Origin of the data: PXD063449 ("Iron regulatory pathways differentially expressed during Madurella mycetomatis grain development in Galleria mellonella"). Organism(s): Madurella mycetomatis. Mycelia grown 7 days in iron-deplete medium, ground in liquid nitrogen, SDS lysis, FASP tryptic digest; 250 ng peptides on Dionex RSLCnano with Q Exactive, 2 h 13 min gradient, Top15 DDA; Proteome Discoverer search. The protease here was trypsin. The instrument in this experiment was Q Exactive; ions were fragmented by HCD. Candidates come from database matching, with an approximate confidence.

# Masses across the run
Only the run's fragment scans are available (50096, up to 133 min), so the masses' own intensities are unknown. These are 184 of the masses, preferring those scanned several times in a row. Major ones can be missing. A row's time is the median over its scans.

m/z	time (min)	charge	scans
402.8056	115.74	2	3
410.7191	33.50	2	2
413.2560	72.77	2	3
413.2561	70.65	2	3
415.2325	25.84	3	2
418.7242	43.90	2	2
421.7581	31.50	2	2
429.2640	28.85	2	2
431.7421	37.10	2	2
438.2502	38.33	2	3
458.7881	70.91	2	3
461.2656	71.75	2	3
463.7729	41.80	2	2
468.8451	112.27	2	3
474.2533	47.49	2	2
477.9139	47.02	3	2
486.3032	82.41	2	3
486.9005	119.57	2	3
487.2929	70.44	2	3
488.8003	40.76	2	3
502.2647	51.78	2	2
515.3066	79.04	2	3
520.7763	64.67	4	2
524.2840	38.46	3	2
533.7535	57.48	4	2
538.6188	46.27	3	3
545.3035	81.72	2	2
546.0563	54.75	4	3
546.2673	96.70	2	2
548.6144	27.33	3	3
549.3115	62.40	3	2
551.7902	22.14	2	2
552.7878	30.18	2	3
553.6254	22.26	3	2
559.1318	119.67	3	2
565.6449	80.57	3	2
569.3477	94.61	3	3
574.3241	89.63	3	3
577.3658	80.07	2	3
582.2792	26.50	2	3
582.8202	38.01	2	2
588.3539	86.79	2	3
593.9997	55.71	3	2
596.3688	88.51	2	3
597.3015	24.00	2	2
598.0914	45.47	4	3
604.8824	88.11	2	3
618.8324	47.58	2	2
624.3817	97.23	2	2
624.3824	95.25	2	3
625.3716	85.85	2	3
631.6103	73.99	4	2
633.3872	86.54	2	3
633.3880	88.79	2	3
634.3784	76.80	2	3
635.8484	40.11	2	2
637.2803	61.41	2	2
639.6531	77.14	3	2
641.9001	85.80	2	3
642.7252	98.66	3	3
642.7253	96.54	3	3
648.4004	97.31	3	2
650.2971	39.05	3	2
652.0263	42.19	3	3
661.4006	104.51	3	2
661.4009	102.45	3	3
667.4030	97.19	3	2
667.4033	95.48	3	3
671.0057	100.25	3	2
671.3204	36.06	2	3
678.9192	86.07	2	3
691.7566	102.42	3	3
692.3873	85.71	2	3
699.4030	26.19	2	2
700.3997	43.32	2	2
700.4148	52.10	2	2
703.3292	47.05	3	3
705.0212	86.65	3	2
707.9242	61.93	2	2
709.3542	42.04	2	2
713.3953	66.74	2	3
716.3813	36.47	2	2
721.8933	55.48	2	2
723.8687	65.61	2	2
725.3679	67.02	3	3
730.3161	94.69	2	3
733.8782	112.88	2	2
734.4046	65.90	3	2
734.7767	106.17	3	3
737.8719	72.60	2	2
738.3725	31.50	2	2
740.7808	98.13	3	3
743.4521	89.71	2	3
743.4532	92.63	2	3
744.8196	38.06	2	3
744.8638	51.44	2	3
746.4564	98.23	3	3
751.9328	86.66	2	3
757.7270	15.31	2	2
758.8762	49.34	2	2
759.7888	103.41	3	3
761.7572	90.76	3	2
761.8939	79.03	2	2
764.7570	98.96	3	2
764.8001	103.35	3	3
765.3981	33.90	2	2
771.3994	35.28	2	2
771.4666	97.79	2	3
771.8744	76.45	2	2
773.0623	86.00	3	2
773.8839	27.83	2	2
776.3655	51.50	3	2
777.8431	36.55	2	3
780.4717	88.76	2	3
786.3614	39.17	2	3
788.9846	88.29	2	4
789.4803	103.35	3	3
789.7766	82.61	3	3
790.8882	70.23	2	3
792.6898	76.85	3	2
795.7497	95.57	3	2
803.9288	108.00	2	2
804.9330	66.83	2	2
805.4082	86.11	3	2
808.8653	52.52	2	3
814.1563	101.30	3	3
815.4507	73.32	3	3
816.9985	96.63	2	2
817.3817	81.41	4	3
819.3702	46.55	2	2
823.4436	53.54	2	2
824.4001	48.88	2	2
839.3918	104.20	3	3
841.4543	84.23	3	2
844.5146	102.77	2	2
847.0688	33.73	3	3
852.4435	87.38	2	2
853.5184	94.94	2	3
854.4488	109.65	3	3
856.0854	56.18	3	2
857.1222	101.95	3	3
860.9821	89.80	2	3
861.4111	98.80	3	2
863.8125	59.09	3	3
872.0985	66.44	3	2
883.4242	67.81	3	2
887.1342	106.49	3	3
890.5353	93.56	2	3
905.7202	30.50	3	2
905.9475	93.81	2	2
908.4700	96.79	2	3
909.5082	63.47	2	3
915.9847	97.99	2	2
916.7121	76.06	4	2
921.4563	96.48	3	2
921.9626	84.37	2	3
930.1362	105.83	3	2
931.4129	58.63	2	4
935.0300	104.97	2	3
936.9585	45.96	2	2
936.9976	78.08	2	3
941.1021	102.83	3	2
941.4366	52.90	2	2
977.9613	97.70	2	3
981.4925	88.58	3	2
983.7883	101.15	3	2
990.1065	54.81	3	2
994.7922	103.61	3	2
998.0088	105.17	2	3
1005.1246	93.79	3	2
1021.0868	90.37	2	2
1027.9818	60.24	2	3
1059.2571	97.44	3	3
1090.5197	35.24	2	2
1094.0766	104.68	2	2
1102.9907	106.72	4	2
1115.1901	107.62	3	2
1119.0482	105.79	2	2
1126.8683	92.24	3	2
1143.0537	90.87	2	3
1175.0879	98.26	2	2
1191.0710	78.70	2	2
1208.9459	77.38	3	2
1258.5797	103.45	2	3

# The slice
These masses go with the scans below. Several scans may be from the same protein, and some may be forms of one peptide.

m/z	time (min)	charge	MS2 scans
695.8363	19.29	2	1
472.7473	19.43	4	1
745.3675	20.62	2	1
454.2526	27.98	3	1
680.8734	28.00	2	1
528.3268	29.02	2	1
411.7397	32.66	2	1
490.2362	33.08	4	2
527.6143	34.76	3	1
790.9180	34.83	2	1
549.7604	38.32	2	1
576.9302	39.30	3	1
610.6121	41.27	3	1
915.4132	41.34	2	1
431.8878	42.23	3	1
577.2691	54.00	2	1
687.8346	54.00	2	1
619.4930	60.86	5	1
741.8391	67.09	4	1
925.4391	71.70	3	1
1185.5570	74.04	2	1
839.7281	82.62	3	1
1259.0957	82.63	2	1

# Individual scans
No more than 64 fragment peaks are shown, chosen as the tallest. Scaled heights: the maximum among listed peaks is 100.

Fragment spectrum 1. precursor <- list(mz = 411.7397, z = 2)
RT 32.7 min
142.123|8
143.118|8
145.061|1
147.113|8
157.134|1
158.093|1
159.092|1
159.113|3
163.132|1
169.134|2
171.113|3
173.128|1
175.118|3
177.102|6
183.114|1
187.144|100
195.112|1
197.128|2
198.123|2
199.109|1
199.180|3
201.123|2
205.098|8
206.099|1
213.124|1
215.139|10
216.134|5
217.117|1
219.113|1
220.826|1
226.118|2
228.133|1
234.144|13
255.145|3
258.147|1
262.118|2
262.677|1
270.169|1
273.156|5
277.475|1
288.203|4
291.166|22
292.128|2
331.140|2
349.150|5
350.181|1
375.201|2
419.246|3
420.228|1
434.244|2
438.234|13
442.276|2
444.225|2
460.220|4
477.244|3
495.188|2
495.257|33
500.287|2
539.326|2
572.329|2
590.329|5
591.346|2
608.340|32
Fragment matches: 147.113 is y1, 234.144 is y2, 291.166 is y3, 438.234 is y4, 495.257 is y5, 608.340 is y6, 215.139 is b2, 216.134 is y2-H2O, 217.117 is y2-NH3, 273.156 is y3-H2O, 420.228 is y4-H2O, 477.244 is y5-H2O, 590.329 is y6-H2O, 197.128 is b2-H2O, 187.144 is a2, 143.118 is IG-CO internal, 145.061 is GS internal, 171.113 is IG internal, 177.102 is GF-CO internal, 205.098 is GF internal, 262.118 is GFG internal, 292.128 is FGS internal, 349.150 is GFGS internal, 375.201 is IGFG internal, 206.099 is GF internal+i
Interpretation: TIIGFGSK (confidence 0.99)
From: Transketolase (MMYC01_200365, A0A175WHS9)

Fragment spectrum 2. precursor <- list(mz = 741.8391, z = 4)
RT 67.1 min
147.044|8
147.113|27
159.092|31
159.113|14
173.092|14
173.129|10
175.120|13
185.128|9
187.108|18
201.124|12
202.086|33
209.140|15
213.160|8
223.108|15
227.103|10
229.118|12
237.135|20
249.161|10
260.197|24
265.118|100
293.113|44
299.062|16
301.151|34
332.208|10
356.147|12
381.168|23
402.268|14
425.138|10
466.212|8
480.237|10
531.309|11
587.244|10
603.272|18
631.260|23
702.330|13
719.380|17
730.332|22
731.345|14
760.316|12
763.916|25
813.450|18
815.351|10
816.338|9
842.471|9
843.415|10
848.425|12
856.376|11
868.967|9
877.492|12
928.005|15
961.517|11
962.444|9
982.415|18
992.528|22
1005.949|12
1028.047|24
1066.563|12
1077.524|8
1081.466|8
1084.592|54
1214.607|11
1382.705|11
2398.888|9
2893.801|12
Fragment matches: 147.113 is y1, 260.197 is y2, 402.268 is y4, 531.309 is y5, 719.380 is y7, 848.425 is y8, 961.517 is y9, 815.351 is y15^2, 293.113 is b2, 856.376 is y16-NH3^2, 265.118 is a2, 381.168 is GWH internal, 480.237 is GWHV internal, 159.092 is immonium W
Interpretation: YESYGWHVLTVEDGDHDLEGMEAAIK (confidence 0.90)
From: Transketolase (MMYC01_200365, A0A175WHS9)

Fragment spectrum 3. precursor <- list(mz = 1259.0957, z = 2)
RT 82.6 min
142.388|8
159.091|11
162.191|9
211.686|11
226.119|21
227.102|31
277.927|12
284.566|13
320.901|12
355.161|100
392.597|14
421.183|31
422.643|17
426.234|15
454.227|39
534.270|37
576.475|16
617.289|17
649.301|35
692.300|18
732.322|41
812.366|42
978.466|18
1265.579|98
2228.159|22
Fragment matches: 421.183 is y3, 534.270 is y4, 649.301 is y5, 812.366 is y6, 1265.579 is y10, 692.300 is b6, 355.161 is PEQ internal, 454.227 is VPQE internal, 617.289 is PQEVY internal, 732.322 is PQEVYD internal
Interpretation: FGFNPEQSFVVPQEVYDLC[+57.0215]NK (confidence 0.90)
From: Transketolase (MMYC01_200365, A0A175WHS9)

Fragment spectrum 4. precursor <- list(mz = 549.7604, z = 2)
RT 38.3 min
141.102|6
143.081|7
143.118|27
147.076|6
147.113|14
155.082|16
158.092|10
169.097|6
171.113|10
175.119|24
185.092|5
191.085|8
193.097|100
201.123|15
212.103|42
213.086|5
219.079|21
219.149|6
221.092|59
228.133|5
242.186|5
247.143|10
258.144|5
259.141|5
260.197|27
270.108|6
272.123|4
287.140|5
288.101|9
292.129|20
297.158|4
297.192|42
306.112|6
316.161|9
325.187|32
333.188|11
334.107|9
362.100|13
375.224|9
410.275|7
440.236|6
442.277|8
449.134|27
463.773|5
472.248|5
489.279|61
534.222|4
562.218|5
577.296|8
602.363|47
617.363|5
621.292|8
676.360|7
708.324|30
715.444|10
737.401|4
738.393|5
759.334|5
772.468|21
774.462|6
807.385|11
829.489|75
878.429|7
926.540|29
Fragment matches: 147.113 is y1, 260.197 is y2, 375.224 is y3, 621.292 is y5, 708.324 is y6, 807.385 is y7, 878.429 is y8, 221.092 is b2, 292.129 is b3, 242.186 is y2-H2O, 193.097 is a2, 258.144 is AVS internal, 334.107 is SMD internal, 362.100 is MDD internal, 449.134 is SMDD internal
Interpretation: GYAVSMDDLK (confidence 0.99)
From: Transketolase (MMYC01_200365, A0A175WHS9)

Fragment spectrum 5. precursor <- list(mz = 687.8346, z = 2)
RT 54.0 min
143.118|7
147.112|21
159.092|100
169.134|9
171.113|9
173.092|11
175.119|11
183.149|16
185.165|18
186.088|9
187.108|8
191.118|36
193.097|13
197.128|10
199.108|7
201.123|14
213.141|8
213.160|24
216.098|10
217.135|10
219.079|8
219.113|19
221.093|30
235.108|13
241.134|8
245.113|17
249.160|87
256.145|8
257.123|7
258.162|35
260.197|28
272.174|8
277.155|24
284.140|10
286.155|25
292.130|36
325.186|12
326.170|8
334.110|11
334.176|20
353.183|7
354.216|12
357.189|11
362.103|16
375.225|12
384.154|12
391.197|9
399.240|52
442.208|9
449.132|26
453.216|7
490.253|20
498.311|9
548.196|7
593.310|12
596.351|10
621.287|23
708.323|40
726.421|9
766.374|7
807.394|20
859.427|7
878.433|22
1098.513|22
Relative to scan 4, this peptide measures about 276.15 Da heavier. Shared peaks include scan 4's y1, y2, y3, y5, y6, y7 and y8.
Fragment matches: 147.112 is y1, 260.197 is y2, 375.225 is y3, 490.253 is y4, 621.287 is y5, 708.323 is y6, 807.394 is y7, 878.433 is y8, 1098.513 is y10, 277.155 is b2, 334.176 is b3, 249.160 is a2, 292.130 is GYA internal, 334.110 is SMD internal, 362.103 is MDD internal, 384.154 is YGY internal, 391.197 is GYAV internal, 449.132 is SMDD internal
Interpretation: LYGYAVSMDDLK (confidence 0.99)
From: Transketolase (MMYC01_200365, A0A175WHS9)

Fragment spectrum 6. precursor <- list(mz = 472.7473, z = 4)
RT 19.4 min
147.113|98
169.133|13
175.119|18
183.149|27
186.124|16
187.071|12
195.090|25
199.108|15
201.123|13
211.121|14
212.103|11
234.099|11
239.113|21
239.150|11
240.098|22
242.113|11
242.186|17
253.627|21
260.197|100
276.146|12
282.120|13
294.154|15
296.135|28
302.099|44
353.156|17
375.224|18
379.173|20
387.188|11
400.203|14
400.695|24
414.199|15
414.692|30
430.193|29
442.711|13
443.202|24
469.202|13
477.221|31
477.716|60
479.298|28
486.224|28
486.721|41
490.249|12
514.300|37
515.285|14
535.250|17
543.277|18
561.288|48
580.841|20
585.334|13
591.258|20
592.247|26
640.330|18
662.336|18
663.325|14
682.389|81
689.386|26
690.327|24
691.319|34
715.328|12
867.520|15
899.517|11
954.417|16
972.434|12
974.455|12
Fragment matches: 147.113 is y1, 260.197 is y2, 375.224 is y3, 490.249 is y4, 561.288 is y5, 689.386 is y6, 899.517 is y8, 242.186 is y2-H2O, 543.277 is y5-H2O, 239.113 is b2-H2O, 240.098 is b2-NH3, 296.135 is b3-H2O, 591.258 is b6-H2O, 592.247 is b6-NH3, 690.327 is b7-H2O, 691.319 is b7-NH3, 414.199 is b8-H2O^2, 414.692 is b8-NH3^2, 442.711 is b9-H2O^2, 443.202 is b9-NH3^2, 972.434 is b10-NH3, 486.224 is b10-H2O^2, 486.721 is b10-NH3^2, 535.250 is b11-NH3^2, 187.071 is AD internal, 242.113 is GSP internal, 282.120 is HGS internal, 294.154 is HGV internal, 302.099 is ADD internal, 353.156 is GTHG internal, 379.173 is HGSP internal, 430.193 is KADD internal, 640.330 is PLKADD internal
Interpretation: QQGTHGVHGSPLKADDIK (confidence 0.90)
From: Transketolase (MMYC01_200365, A0A175WHS9)

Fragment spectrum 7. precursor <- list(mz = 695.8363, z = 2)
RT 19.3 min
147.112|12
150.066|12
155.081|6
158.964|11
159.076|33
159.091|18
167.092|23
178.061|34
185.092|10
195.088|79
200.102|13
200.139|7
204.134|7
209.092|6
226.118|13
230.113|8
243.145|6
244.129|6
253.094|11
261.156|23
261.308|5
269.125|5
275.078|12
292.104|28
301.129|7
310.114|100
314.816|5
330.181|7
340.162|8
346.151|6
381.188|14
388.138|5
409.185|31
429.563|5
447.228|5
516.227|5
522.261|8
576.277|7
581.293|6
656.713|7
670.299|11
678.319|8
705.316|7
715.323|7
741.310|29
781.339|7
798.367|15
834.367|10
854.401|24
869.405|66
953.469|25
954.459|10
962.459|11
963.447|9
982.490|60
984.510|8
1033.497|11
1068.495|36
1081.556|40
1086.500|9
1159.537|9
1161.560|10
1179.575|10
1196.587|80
Fragment matches: 147.112 is y1, 261.156 is y2, 447.228 is y3, 576.277 is y4, 705.316 is y5, 834.367 is y6, 962.459 is y7, 1033.497 is y8, 1161.560 is y10, 159.076 is b2, 230.113 is b3, 243.145 is y2-H2O, 244.129 is y2-NH3, 269.125 is b4-H2O, 340.162 is b5-H2O, 798.367 is b9-NH3, 159.091 is immonium W
Interpretation: SAAGAAKEEEWNK (confidence 0.99)
From: Transketolase (MMYC01_200365, A0A175WHS9)

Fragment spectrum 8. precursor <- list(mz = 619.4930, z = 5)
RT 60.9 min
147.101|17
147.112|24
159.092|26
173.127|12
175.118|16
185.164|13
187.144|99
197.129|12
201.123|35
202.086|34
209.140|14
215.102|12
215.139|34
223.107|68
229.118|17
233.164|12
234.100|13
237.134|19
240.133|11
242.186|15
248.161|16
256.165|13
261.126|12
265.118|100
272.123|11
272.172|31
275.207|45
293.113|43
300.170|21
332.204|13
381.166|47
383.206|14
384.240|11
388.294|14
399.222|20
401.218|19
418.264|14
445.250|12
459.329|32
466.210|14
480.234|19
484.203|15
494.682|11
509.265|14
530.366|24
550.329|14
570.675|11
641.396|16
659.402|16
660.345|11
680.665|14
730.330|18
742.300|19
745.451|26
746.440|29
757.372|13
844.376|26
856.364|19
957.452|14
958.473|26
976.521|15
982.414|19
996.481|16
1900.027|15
Fragment matches: 147.112 is y1, 275.207 is y2, 388.294 is y3, 459.329 is y4, 530.366 is y5, 659.402 is y6, 976.521 is y9, 757.372 is y14^2, 293.113 is b2, 641.396 is y6-H2O, 265.118 is a2, 256.165 is AAI internal, 272.123 is EAA internal, 381.166 is GWH internal, 480.234 is GWHV internal, 159.092 is immonium W
Interpretation: YESYGWHVLTVEDGDHDLEGMEAAIKK isolated at M+1 (confidence 0.90)
From: Transketolase (MMYC01_200365, A0A175WHS9)

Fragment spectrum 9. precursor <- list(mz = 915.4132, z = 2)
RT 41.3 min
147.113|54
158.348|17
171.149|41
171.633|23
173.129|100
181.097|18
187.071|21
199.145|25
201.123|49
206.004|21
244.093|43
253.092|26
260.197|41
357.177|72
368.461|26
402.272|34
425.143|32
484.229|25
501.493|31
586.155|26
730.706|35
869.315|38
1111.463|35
Relative to scan 2, the neutral mass is about 1134.52 Da lighter. The peaks in common include that scan's y1, y2 and y4.
Fragment matches: 147.113 is y1, 260.197 is y2, 402.272 is y4, 201.123 is b2, 1111.463 is b10, 173.129 is a2, 187.071 is EG internal, 253.092 is DH internal, 425.143 is DGDH internal
Interpretation: TVEDGDHDLEGMEAAIK (confidence 0.90)
From: Transketolase (MMYC01_200365, A0A175WHS9)

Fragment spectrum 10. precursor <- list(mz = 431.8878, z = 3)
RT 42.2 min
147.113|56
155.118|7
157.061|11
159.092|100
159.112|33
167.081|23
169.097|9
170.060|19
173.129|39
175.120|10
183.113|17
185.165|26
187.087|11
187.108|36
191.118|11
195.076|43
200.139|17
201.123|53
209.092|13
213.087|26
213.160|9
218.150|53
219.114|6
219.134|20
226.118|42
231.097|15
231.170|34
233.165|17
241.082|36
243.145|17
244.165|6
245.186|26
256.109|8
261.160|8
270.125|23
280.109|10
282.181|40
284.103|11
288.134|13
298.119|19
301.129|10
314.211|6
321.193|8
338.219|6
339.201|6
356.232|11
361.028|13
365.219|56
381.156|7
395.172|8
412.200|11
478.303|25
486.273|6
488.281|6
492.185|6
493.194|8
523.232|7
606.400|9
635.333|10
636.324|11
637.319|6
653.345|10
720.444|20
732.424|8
Fragment matches: 147.113 is y1, 218.150 is y2, 365.219 is y3, 183.113 is y3^2, 478.303 is y4, 606.400 is y5, 720.444 is y6, 200.139 is y2-H2O, 201.123 is y2-NH3, 241.082 is b2-H2O, 231.097 is a2, 356.232 is NKL internal, 159.092 is immonium W
Interpretation: EEEWNKLFAK (confidence 0.95)
From: Transketolase (MMYC01_200365, A0A175WHS9)

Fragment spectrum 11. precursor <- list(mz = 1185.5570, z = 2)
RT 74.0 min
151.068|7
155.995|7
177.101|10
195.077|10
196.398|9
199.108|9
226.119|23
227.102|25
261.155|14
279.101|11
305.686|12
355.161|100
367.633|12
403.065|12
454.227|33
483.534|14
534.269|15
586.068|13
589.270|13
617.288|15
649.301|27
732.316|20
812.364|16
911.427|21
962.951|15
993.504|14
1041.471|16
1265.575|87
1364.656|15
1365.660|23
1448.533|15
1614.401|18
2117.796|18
Against scan 3, this peptide measures about 147.08 Da lighter. The peaks in common include that scan's y4, y5, y6 and y10.
Fragment matches: 261.155 is y2, 534.269 is y4, 649.301 is y5, 812.364 is y6, 911.427 is y7, 1265.575 is y10, 1364.656 is y11, 177.101 is a2, 355.161 is PEQ internal, 454.227 is VPQE internal, 617.288 is PQEVY internal, 732.316 is PQEVYD internal, 1365.660 is y11+i
Interpretation: GFNPEQSFVVPQEVYDLC[+57.0215]NK (confidence 0.90)
From: Transketolase (MMYC01_200365, A0A175WHS9)

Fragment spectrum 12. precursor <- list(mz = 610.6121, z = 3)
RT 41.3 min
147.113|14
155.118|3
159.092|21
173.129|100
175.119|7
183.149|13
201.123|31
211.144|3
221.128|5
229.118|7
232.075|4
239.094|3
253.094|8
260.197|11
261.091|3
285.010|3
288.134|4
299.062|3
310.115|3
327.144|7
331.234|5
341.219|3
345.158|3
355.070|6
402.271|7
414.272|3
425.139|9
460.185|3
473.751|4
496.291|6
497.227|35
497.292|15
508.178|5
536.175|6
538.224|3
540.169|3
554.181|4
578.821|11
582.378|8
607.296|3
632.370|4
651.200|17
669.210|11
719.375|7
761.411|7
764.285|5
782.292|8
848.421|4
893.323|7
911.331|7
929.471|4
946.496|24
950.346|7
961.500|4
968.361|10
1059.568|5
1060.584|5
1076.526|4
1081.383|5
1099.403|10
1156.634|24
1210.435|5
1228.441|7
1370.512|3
The same neutral mass as scan 9, in a different charge state and at about the same time. The peaks in common include that scan's b2, y1, y2 and y4.
Fragment matches: 147.113 is y1, 260.197 is y2, 331.234 is y3, 402.271 is y4, 719.375 is y7, 848.421 is y8, 961.500 is y9, 1076.526 is y10, 607.296 is y11^2, 201.123 is b2, 173.129 is a2, 310.115 is GDH internal, 425.139 is DGDH internal
Interpretation: TVEDGDHDLEGMEAAIK (confidence 0.99)
From: Transketolase (MMYC01_200365, A0A175WHS9)

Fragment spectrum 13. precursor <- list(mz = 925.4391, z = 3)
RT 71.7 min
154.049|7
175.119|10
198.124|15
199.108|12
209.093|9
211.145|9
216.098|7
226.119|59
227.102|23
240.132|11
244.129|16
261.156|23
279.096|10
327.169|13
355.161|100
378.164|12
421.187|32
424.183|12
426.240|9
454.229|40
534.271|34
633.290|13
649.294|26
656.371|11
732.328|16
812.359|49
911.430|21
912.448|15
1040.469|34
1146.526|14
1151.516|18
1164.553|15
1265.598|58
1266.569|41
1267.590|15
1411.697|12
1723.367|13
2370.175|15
Relative to scan 3, this peptide measures about 257.12 Da heavier. Recurring here: scan 3's y3, y4, y5, y6 and y10.
Fragment matches: 261.156 is y2, 421.187 is y3, 534.271 is y4, 649.294 is y5, 812.359 is y6, 911.430 is y7, 1040.469 is y8, 1265.598 is y10, 633.290 is y10^2, 1164.553 is b10, 244.129 is y2-NH3, 1151.516 is y9-NH3, 240.132 is b2-H2O, 1146.526 is b10-H2O, 198.124 is PQ-CO internal, 199.108 is PE-CO internal, 209.093 is PE-H2O internal, 216.098 is QS internal, 226.119 is PQ internal, 227.102 is PE internal, 279.096 is YD internal, 355.161 is PEQ internal, 378.164 is VYD internal, 454.229 is VPQE internal
Interpretation: EKFGFNPEQSFVVPQEVYDLC[+57.0215]NK (confidence 0.90)
From: Transketolase (MMYC01_200365, A0A175WHS9)

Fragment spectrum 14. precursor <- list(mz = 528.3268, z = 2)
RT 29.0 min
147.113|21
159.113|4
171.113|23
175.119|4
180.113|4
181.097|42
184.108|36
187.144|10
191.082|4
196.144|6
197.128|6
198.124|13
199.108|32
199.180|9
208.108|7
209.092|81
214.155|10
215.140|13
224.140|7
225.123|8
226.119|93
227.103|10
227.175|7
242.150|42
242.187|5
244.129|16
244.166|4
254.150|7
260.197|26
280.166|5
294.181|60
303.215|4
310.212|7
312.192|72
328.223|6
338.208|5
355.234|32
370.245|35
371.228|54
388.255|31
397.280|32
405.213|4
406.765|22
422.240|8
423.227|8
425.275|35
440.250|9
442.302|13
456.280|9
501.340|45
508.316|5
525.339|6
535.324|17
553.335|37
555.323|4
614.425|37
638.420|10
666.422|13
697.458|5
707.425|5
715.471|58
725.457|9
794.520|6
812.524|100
Fragment matches: 147.113 is y1, 260.197 is y2, 388.255 is y3, 501.340 is y4, 614.425 is y5, 715.471 is y6, 812.524 is y7, 406.765 is y7^2, 244.129 is b2, 242.187 is y2-H2O, 370.245 is y3-H2O, 371.228 is y3-NH3, 697.458 is y6-H2O, 794.520 is y7-H2O, 226.119 is b2-H2O, 227.103 is b2-NH3, 294.181 is PTL-H2O internal, 310.212 is TLI-H2O internal, 312.192 is PTL internal, 328.223 is TLI internal, 355.234 is LIQ internal, 425.275 is PTLI internal, 456.280 is TLIQ internal, 553.335 is PTLIQ internal, 666.422 is PTLIQL internal
Interpretation: DKPTLIQLK (confidence 0.99)
From: Transketolase (MMYC01_200365, A0A175WHS9)

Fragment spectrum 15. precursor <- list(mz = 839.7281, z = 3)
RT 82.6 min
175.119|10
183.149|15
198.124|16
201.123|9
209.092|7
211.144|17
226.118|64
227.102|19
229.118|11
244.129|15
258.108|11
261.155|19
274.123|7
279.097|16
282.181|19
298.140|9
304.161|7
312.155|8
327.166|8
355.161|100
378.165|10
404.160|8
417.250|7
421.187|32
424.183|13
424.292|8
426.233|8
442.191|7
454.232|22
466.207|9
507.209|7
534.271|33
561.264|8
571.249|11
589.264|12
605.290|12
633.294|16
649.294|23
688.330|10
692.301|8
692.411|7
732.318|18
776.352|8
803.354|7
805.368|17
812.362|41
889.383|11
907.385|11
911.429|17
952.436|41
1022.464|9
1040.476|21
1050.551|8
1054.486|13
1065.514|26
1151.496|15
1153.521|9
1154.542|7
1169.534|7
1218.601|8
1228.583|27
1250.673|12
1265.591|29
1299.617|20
Same neutral mass as scan 3, in a different charge state and at about the same time. Recurring here: that scan's b6, y3, y4, y5, y6 and y10.
Fragment matches: 261.155 is y2, 421.187 is y3, 534.271 is y4, 649.294 is y5, 812.362 is y6, 911.429 is y7, 1040.476 is y8, 1265.591 is y10, 633.294 is y10^2, 466.207 is b4, 692.301 is b6, 907.385 is b8, 1153.521 is b10, 244.129 is y2-NH3, 404.160 is y3-NH3, 1022.464 is y8-H2O, 1151.496 is y9-NH3, 889.383 is b8-H2O, 355.161 is PEQ internal, 378.165 is VYD internal, 442.191 is PEQS internal, 454.232 is VPQE internal, 507.209 is EVYD internal, 589.264 is PEQSF internal, 688.330 is PEQSFV internal, 732.318 is PQEVYD internal
Interpretation: FGFNPEQSFVVPQEVYDLC[+57.0215]NK (confidence 0.99)
From: Transketolase (MMYC01_200365, A0A175WHS9)

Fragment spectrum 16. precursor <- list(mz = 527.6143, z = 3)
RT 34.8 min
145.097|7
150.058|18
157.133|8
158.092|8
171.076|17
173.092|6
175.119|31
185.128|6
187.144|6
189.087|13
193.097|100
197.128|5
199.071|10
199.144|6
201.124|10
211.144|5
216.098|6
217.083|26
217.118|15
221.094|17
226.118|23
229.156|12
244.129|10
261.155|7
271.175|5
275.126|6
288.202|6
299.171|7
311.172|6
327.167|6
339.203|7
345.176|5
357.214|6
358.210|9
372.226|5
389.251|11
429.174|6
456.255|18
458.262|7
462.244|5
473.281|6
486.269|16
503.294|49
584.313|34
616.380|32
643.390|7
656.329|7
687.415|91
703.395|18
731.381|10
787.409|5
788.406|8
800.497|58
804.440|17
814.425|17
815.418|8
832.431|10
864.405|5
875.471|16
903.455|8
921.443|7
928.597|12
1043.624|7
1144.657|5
Fragment matches: 175.119 is y1, 288.202 is y2, 389.251 is y3, 503.294 is y4, 616.380 is y5, 687.415 is y6, 800.497 is y7, 928.597 is y8, 1043.624 is y9, 1144.657 is y10, 221.094 is b2, 158.092 is y1-NH3, 271.175 is y2-NH3, 372.226 is y3-NH3, 486.269 is y4-NH3, 193.097 is a2, 157.133 is LA-CO internal, 185.128 is LA internal, 189.087 is TD-CO internal, 199.071 is TD-H2O internal, 216.098 is NT internal, 217.083 is TD internal, 244.129 is DK internal, 299.171 is AIN internal, 327.167 is TDK-H2O internal, 345.176 is TDK internal, 357.214 is DKL internal, 458.262 is TDKL internal
Interpretation: GYTDTDKLAINTIR (confidence 0.99)
From: Transketolase (MMYC01_200365, A0A175WHS9)

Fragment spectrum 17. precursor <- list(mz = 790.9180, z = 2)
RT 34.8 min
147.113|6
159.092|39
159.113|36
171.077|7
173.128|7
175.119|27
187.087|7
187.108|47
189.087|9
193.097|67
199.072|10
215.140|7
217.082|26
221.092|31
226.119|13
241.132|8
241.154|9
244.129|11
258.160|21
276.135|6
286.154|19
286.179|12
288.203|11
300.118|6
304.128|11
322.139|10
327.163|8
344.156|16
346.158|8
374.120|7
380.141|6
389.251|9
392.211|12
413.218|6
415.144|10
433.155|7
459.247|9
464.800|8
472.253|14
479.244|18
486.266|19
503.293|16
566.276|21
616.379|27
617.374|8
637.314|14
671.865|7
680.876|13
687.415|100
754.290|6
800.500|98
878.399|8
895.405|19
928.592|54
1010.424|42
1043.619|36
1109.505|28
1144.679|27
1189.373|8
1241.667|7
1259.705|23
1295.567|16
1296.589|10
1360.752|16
Same neutral mass as scan 16, at another charge and at about the same time. Shared peaks include scan 16's y3, y4, y5, y6, y7, y8, y9 and y10.
Fragment matches: 175.119 is y1, 288.203 is y2, 389.251 is y3, 503.293 is y4, 616.379 is y5, 687.415 is y6, 800.500 is y7, 928.592 is y8, 464.800 is y8^2, 1043.619 is y9, 1144.679 is y10, 1259.705 is y11, 1360.752 is y12, 680.876 is y12^2, 221.092 is b2, 322.139 is b3, 486.266 is y4-NH3, 671.865 is y12-H2O^2, 304.128 is b3-H2O, 193.097 is a2, 189.087 is TD-CO internal, 199.072 is TD-H2O internal, 215.140 is TI internal, 217.082 is TD internal, 244.129 is DK internal, 433.155 is TDTD internal
Interpretation: GYTDTDKLAINTIR (confidence 0.99)
From: Transketolase (MMYC01_200365, A0A175WHS9)

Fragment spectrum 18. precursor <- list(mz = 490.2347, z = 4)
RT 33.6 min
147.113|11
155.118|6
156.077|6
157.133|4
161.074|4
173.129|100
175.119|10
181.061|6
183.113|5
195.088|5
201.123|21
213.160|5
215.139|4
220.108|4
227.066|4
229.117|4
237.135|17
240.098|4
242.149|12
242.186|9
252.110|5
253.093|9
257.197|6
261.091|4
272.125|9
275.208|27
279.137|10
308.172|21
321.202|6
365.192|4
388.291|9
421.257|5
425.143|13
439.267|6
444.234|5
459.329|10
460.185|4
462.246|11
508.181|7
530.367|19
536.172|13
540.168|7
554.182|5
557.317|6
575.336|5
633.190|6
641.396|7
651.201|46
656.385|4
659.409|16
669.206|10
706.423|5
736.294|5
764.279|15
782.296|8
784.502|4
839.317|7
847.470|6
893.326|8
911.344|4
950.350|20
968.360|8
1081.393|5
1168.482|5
Compared with scan 12, the neutral mass is about 128.10 Da heavier. The peaks in common include scan 12's b2 and y1. Moved by the same mass: that scan's y2 to 388.291 (y3 here), y3 to 459.329 (y4 here), y4 to 530.367 (y5 here), y7 to 847.470 (y8 here).
Fragment matches: 147.113 is y1, 275.208 is y2, 388.291 is y3, 459.329 is y4, 530.367 is y5, 659.409 is y6, 847.470 is y8, 201.123 is b2, 1168.482 is b11, 257.197 is y2-H2O, 641.396 is y6-H2O, 321.202 is y6-H2O^2, 183.113 is b2-H2O, 736.294 is b7-H2O, 173.129 is a2, 272.125 is EAA internal, 425.143 is DGDH internal
Interpretation: TVEDGDHDLEGMEAAIKK (confidence 0.99)
From: Transketolase (MMYC01_200365, A0A175WHS9)

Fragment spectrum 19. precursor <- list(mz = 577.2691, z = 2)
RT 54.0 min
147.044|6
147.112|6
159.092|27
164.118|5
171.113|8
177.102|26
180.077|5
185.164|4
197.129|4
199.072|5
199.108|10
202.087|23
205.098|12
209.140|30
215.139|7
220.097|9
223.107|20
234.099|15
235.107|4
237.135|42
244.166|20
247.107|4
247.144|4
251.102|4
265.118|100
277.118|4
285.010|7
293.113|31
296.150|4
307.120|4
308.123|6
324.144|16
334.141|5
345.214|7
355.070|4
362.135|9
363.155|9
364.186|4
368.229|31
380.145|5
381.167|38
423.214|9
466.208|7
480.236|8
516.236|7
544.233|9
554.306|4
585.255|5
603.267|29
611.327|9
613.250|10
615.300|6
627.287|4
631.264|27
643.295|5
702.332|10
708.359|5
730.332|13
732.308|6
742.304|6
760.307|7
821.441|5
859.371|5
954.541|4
Fragment matches: 368.229 is y3, 554.306 is y4, 611.327 is y5, 293.113 is b2, 380.145 is b3, 362.135 is b3-H2O, 265.118 is a2, 308.123 is SYG internal, 381.167 is GWH internal, 423.214 is WHV internal, 480.236 is GWHV internal, 544.233 is YGWH internal, 159.092 is immonium W
Interpretation: YESYGWHVL (confidence 0.80)
From: Transketolase (MMYC01_200365, A0A175WHS9), if the peptide is right

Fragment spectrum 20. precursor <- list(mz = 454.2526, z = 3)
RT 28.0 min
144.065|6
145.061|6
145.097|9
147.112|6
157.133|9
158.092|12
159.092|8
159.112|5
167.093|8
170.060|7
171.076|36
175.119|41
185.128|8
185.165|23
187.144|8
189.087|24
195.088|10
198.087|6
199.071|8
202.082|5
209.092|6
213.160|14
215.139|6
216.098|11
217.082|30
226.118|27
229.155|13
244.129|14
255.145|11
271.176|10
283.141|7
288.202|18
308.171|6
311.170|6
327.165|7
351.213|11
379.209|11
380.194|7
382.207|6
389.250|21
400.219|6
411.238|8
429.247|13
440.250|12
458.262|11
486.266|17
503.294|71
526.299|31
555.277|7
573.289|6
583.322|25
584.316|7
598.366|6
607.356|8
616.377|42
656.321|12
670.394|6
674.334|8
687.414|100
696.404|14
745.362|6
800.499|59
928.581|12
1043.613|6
Against scan 16, this peptide measures about 220.09 Da lighter. Shared peaks include that scan's y1, y2, y3, y4, y5, y6, y7 and y9.
Fragment matches: 175.119 is y1, 288.202 is y2, 389.250 is y3, 503.294 is y4, 616.377 is y5, 687.414 is y6, 800.499 is y7, 1043.613 is y9, 217.082 is b2, 674.334 is b6, 158.092 is y1-NH3, 271.176 is y2-NH3, 486.266 is y4-NH3, 598.366 is y5-H2O, 670.394 is y6-NH3, 199.071 is b2-H2O, 656.321 is b6-H2O, 189.087 is a2, 157.133 is LA-CO internal, 185.128 is LA internal, 187.144 is TI-CO internal, 198.087 is NT-H2O internal, 215.139 is TI internal, 216.098 is NT internal, 244.129 is DK internal, 400.219 is AINT internal, 458.262 is TDKL internal
Interpretation: TDTDKLAINTIR (confidence 0.99)
From: Transketolase (MMYC01_200365, A0A175WHS9)

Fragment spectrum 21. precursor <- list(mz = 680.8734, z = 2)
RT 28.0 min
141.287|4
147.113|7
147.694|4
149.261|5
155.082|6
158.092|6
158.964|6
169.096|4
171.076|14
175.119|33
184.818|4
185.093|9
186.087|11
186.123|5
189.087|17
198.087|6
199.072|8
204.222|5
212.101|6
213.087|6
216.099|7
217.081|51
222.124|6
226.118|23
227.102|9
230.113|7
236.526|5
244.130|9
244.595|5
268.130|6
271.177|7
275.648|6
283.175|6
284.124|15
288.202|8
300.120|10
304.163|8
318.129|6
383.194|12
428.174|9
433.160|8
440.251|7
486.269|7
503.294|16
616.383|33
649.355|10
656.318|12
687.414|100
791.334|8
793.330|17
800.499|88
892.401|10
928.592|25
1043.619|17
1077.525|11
The same neutral mass as scan 20, at another charge and at about the same time. Shared peaks include scan 20's b2, y1, y2, y4, y5, y6, y7 and y9.
Fragment matches: 175.119 is y1, 288.202 is y2, 503.294 is y4, 616.383 is y5, 687.414 is y6, 800.499 is y7, 928.592 is y8, 1043.619 is y9, 217.081 is b2, 318.129 is b3, 433.160 is b4, 158.092 is y1-NH3, 271.177 is y2-NH3, 486.269 is y4-NH3, 199.072 is b2-H2O, 300.120 is b3-H2O, 656.318 is b6-H2O, 189.087 is a2, 198.087 is NT-H2O internal, 216.099 is NT internal, 244.130 is DK internal
Interpretation: TDTDKLAINTIR (confidence 0.99)
From: Transketolase (MMYC01_200365, A0A175WHS9)

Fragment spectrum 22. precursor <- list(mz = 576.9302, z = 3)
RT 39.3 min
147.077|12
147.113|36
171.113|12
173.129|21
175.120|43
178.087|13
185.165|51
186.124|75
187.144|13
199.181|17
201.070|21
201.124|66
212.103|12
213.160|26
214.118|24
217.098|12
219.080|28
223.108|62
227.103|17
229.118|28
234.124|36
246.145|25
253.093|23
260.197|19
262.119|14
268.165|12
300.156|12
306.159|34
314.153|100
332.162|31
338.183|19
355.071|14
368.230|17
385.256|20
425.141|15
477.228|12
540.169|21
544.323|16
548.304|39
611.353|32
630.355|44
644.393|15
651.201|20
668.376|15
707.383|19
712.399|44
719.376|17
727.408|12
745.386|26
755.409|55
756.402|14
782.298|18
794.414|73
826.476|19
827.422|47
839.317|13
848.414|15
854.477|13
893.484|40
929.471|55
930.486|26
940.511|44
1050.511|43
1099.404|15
Relative to scan 12, this peptide measures about 101.05 Da lighter. Recurring here: that scan's y1, y2, y7 and y8.
Fragment matches: 147.113 is y1, 260.197 is y2, 719.376 is y7, 848.414 is y8, 229.118 is b2, 201.124 is a2
Interpretation: VEDGDHDLEGMEAAIK (confidence 0.65)
From: Transketolase (MMYC01_200365, A0A175WHS9), if the peptide is right

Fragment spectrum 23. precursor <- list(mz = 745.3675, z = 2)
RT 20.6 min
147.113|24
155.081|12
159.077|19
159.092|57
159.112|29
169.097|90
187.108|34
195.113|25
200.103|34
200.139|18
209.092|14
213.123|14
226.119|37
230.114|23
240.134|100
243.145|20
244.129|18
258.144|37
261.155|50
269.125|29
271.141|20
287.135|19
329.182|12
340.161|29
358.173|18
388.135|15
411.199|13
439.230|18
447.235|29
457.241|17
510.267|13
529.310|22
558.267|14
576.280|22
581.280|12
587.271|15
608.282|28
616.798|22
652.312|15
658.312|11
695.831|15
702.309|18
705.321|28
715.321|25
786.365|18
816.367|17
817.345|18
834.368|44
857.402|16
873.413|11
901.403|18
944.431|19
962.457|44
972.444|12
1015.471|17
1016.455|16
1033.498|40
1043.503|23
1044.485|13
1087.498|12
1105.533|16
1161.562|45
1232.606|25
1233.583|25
Against scan 7, this peptide measures about 99.06 Da heavier. Recurring here: scan 7's y2, y3, y4, y5, y6, y7, y8 and y10. Moved by the same mass: that scan's b2 to 258.144 (b3 here), b3 to 329.182 (b4 here).
Fragment matches: 147.113 is y1, 261.155 is y2, 447.235 is y3, 576.280 is y4, 705.321 is y5, 834.368 is y6, 962.457 is y7, 1033.498 is y8, 1161.562 is y10, 581.280 is y10^2, 1232.606 is y11, 616.798 is y11^2, 652.312 is y12^2, 695.831 is y13^2, 187.108 is b2, 258.144 is b3, 329.182 is b4, 457.241 is b6, 1043.503 is b11, 243.145 is y2-H2O, 244.129 is y2-NH3, 558.267 is y4-H2O, 817.345 is y6-NH3, 1015.471 is y8-H2O, 1016.455 is y8-NH3, 1087.498 is y9-NH3, 608.282 is y11-NH3^2, 169.097 is b2-H2O, 240.134 is b3-H2O, 439.230 is b6-H2O, 510.267 is b7-H2O, 159.112 is a2, 159.077 is SA internal, 200.103 is AAG internal, 200.139 is AK internal, 230.114 is SAA internal, 271.141 is AAGA internal, 287.135 is SAAG internal, 388.135 is EEE internal, 159.092 is immonium W
Interpretation: VSAAGAAKEEEWNK (confidence 0.99)
From: Transketolase (MMYC01_200365, A0A175WHS9)

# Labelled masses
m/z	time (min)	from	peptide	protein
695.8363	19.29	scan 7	SAAGAAKEEEWNK	Transketolase (A0A175WHS9)
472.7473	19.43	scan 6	QQGTHGVHGSPLKADDIK	Transketolase (A0A175WHS9)
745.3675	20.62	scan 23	VSAAGAAKEEEWNK	Transketolase (A0A175WHS9)
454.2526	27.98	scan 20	TDTDKLAINTIR	Transketolase (A0A175WHS9)
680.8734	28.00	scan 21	TDTDKLAINTIR	Transketolase (A0A175WHS9)
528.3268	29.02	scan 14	DKPTLIQLK	Transketolase (A0A175WHS9)
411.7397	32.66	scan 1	TIIGFGSK	Transketolase (A0A175WHS9)
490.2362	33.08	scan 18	TVEDGDHDLEGMEAAIKK	Transketolase (A0A175WHS9)
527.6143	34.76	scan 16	GYTDTDKLAINTIR	Transketolase (A0A175WHS9)
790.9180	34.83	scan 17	GYTDTDKLAINTIR	Transketolase (A0A175WHS9)
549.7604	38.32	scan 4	GYAVSMDDLK	Transketolase (A0A175WHS9)
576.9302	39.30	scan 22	VEDGDHDLEGMEAAIK (uncertain)	Transketolase (A0A175WHS9), if the peptide is right
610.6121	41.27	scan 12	TVEDGDHDLEGMEAAIK	Transketolase (A0A175WHS9)
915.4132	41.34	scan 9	TVEDGDHDLEGMEAAIK	Transketolase (A0A175WHS9)
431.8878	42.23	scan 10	EEEWNKLFAK	Transketolase (A0A175WHS9)
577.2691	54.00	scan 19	YESYGWHVL (uncertain)	Transketolase (A0A175WHS9), if the peptide is right
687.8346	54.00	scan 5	LYGYAVSMDDLK	Transketolase (A0A175WHS9)
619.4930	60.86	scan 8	YESYGWHVLTVEDGDHDLEGMEAAIKK isolated at M+1	Transketolase (A0A175WHS9)
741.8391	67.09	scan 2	YESYGWHVLTVEDGDHDLEGMEAAIK	Transketolase (A0A175WHS9)
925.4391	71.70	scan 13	EKFGFNPEQSFVVPQEVYDLC[+57.0215]NK	Transketolase (A0A175WHS9)
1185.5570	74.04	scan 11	GFNPEQSFVVPQEVYDLC[+57.0215]NK	Transketolase (A0A175WHS9)
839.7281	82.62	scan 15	FGFNPEQSFVVPQEVYDLC[+57.0215]NK	Transketolase (A0A175WHS9)
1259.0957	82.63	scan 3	FGFNPEQSFVVPQEVYDLC[+57.0215]NK	Transketolase (A0A175WHS9)

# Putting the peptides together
- Scans 1, 2, 3, 4, 5, 6, 7, 8, 9, 10, 11, 12, 13, 14, 15, 16, 17, 18, 20, 21 and 23: 17 peptides of Transketolase (MMYC01_200365, A0A175WHS9). These scans cover residues 2-15, 80-91, 208-234, 240-274 and 278-318 of its 685 residues. Scans 19 and 22 may belong here too.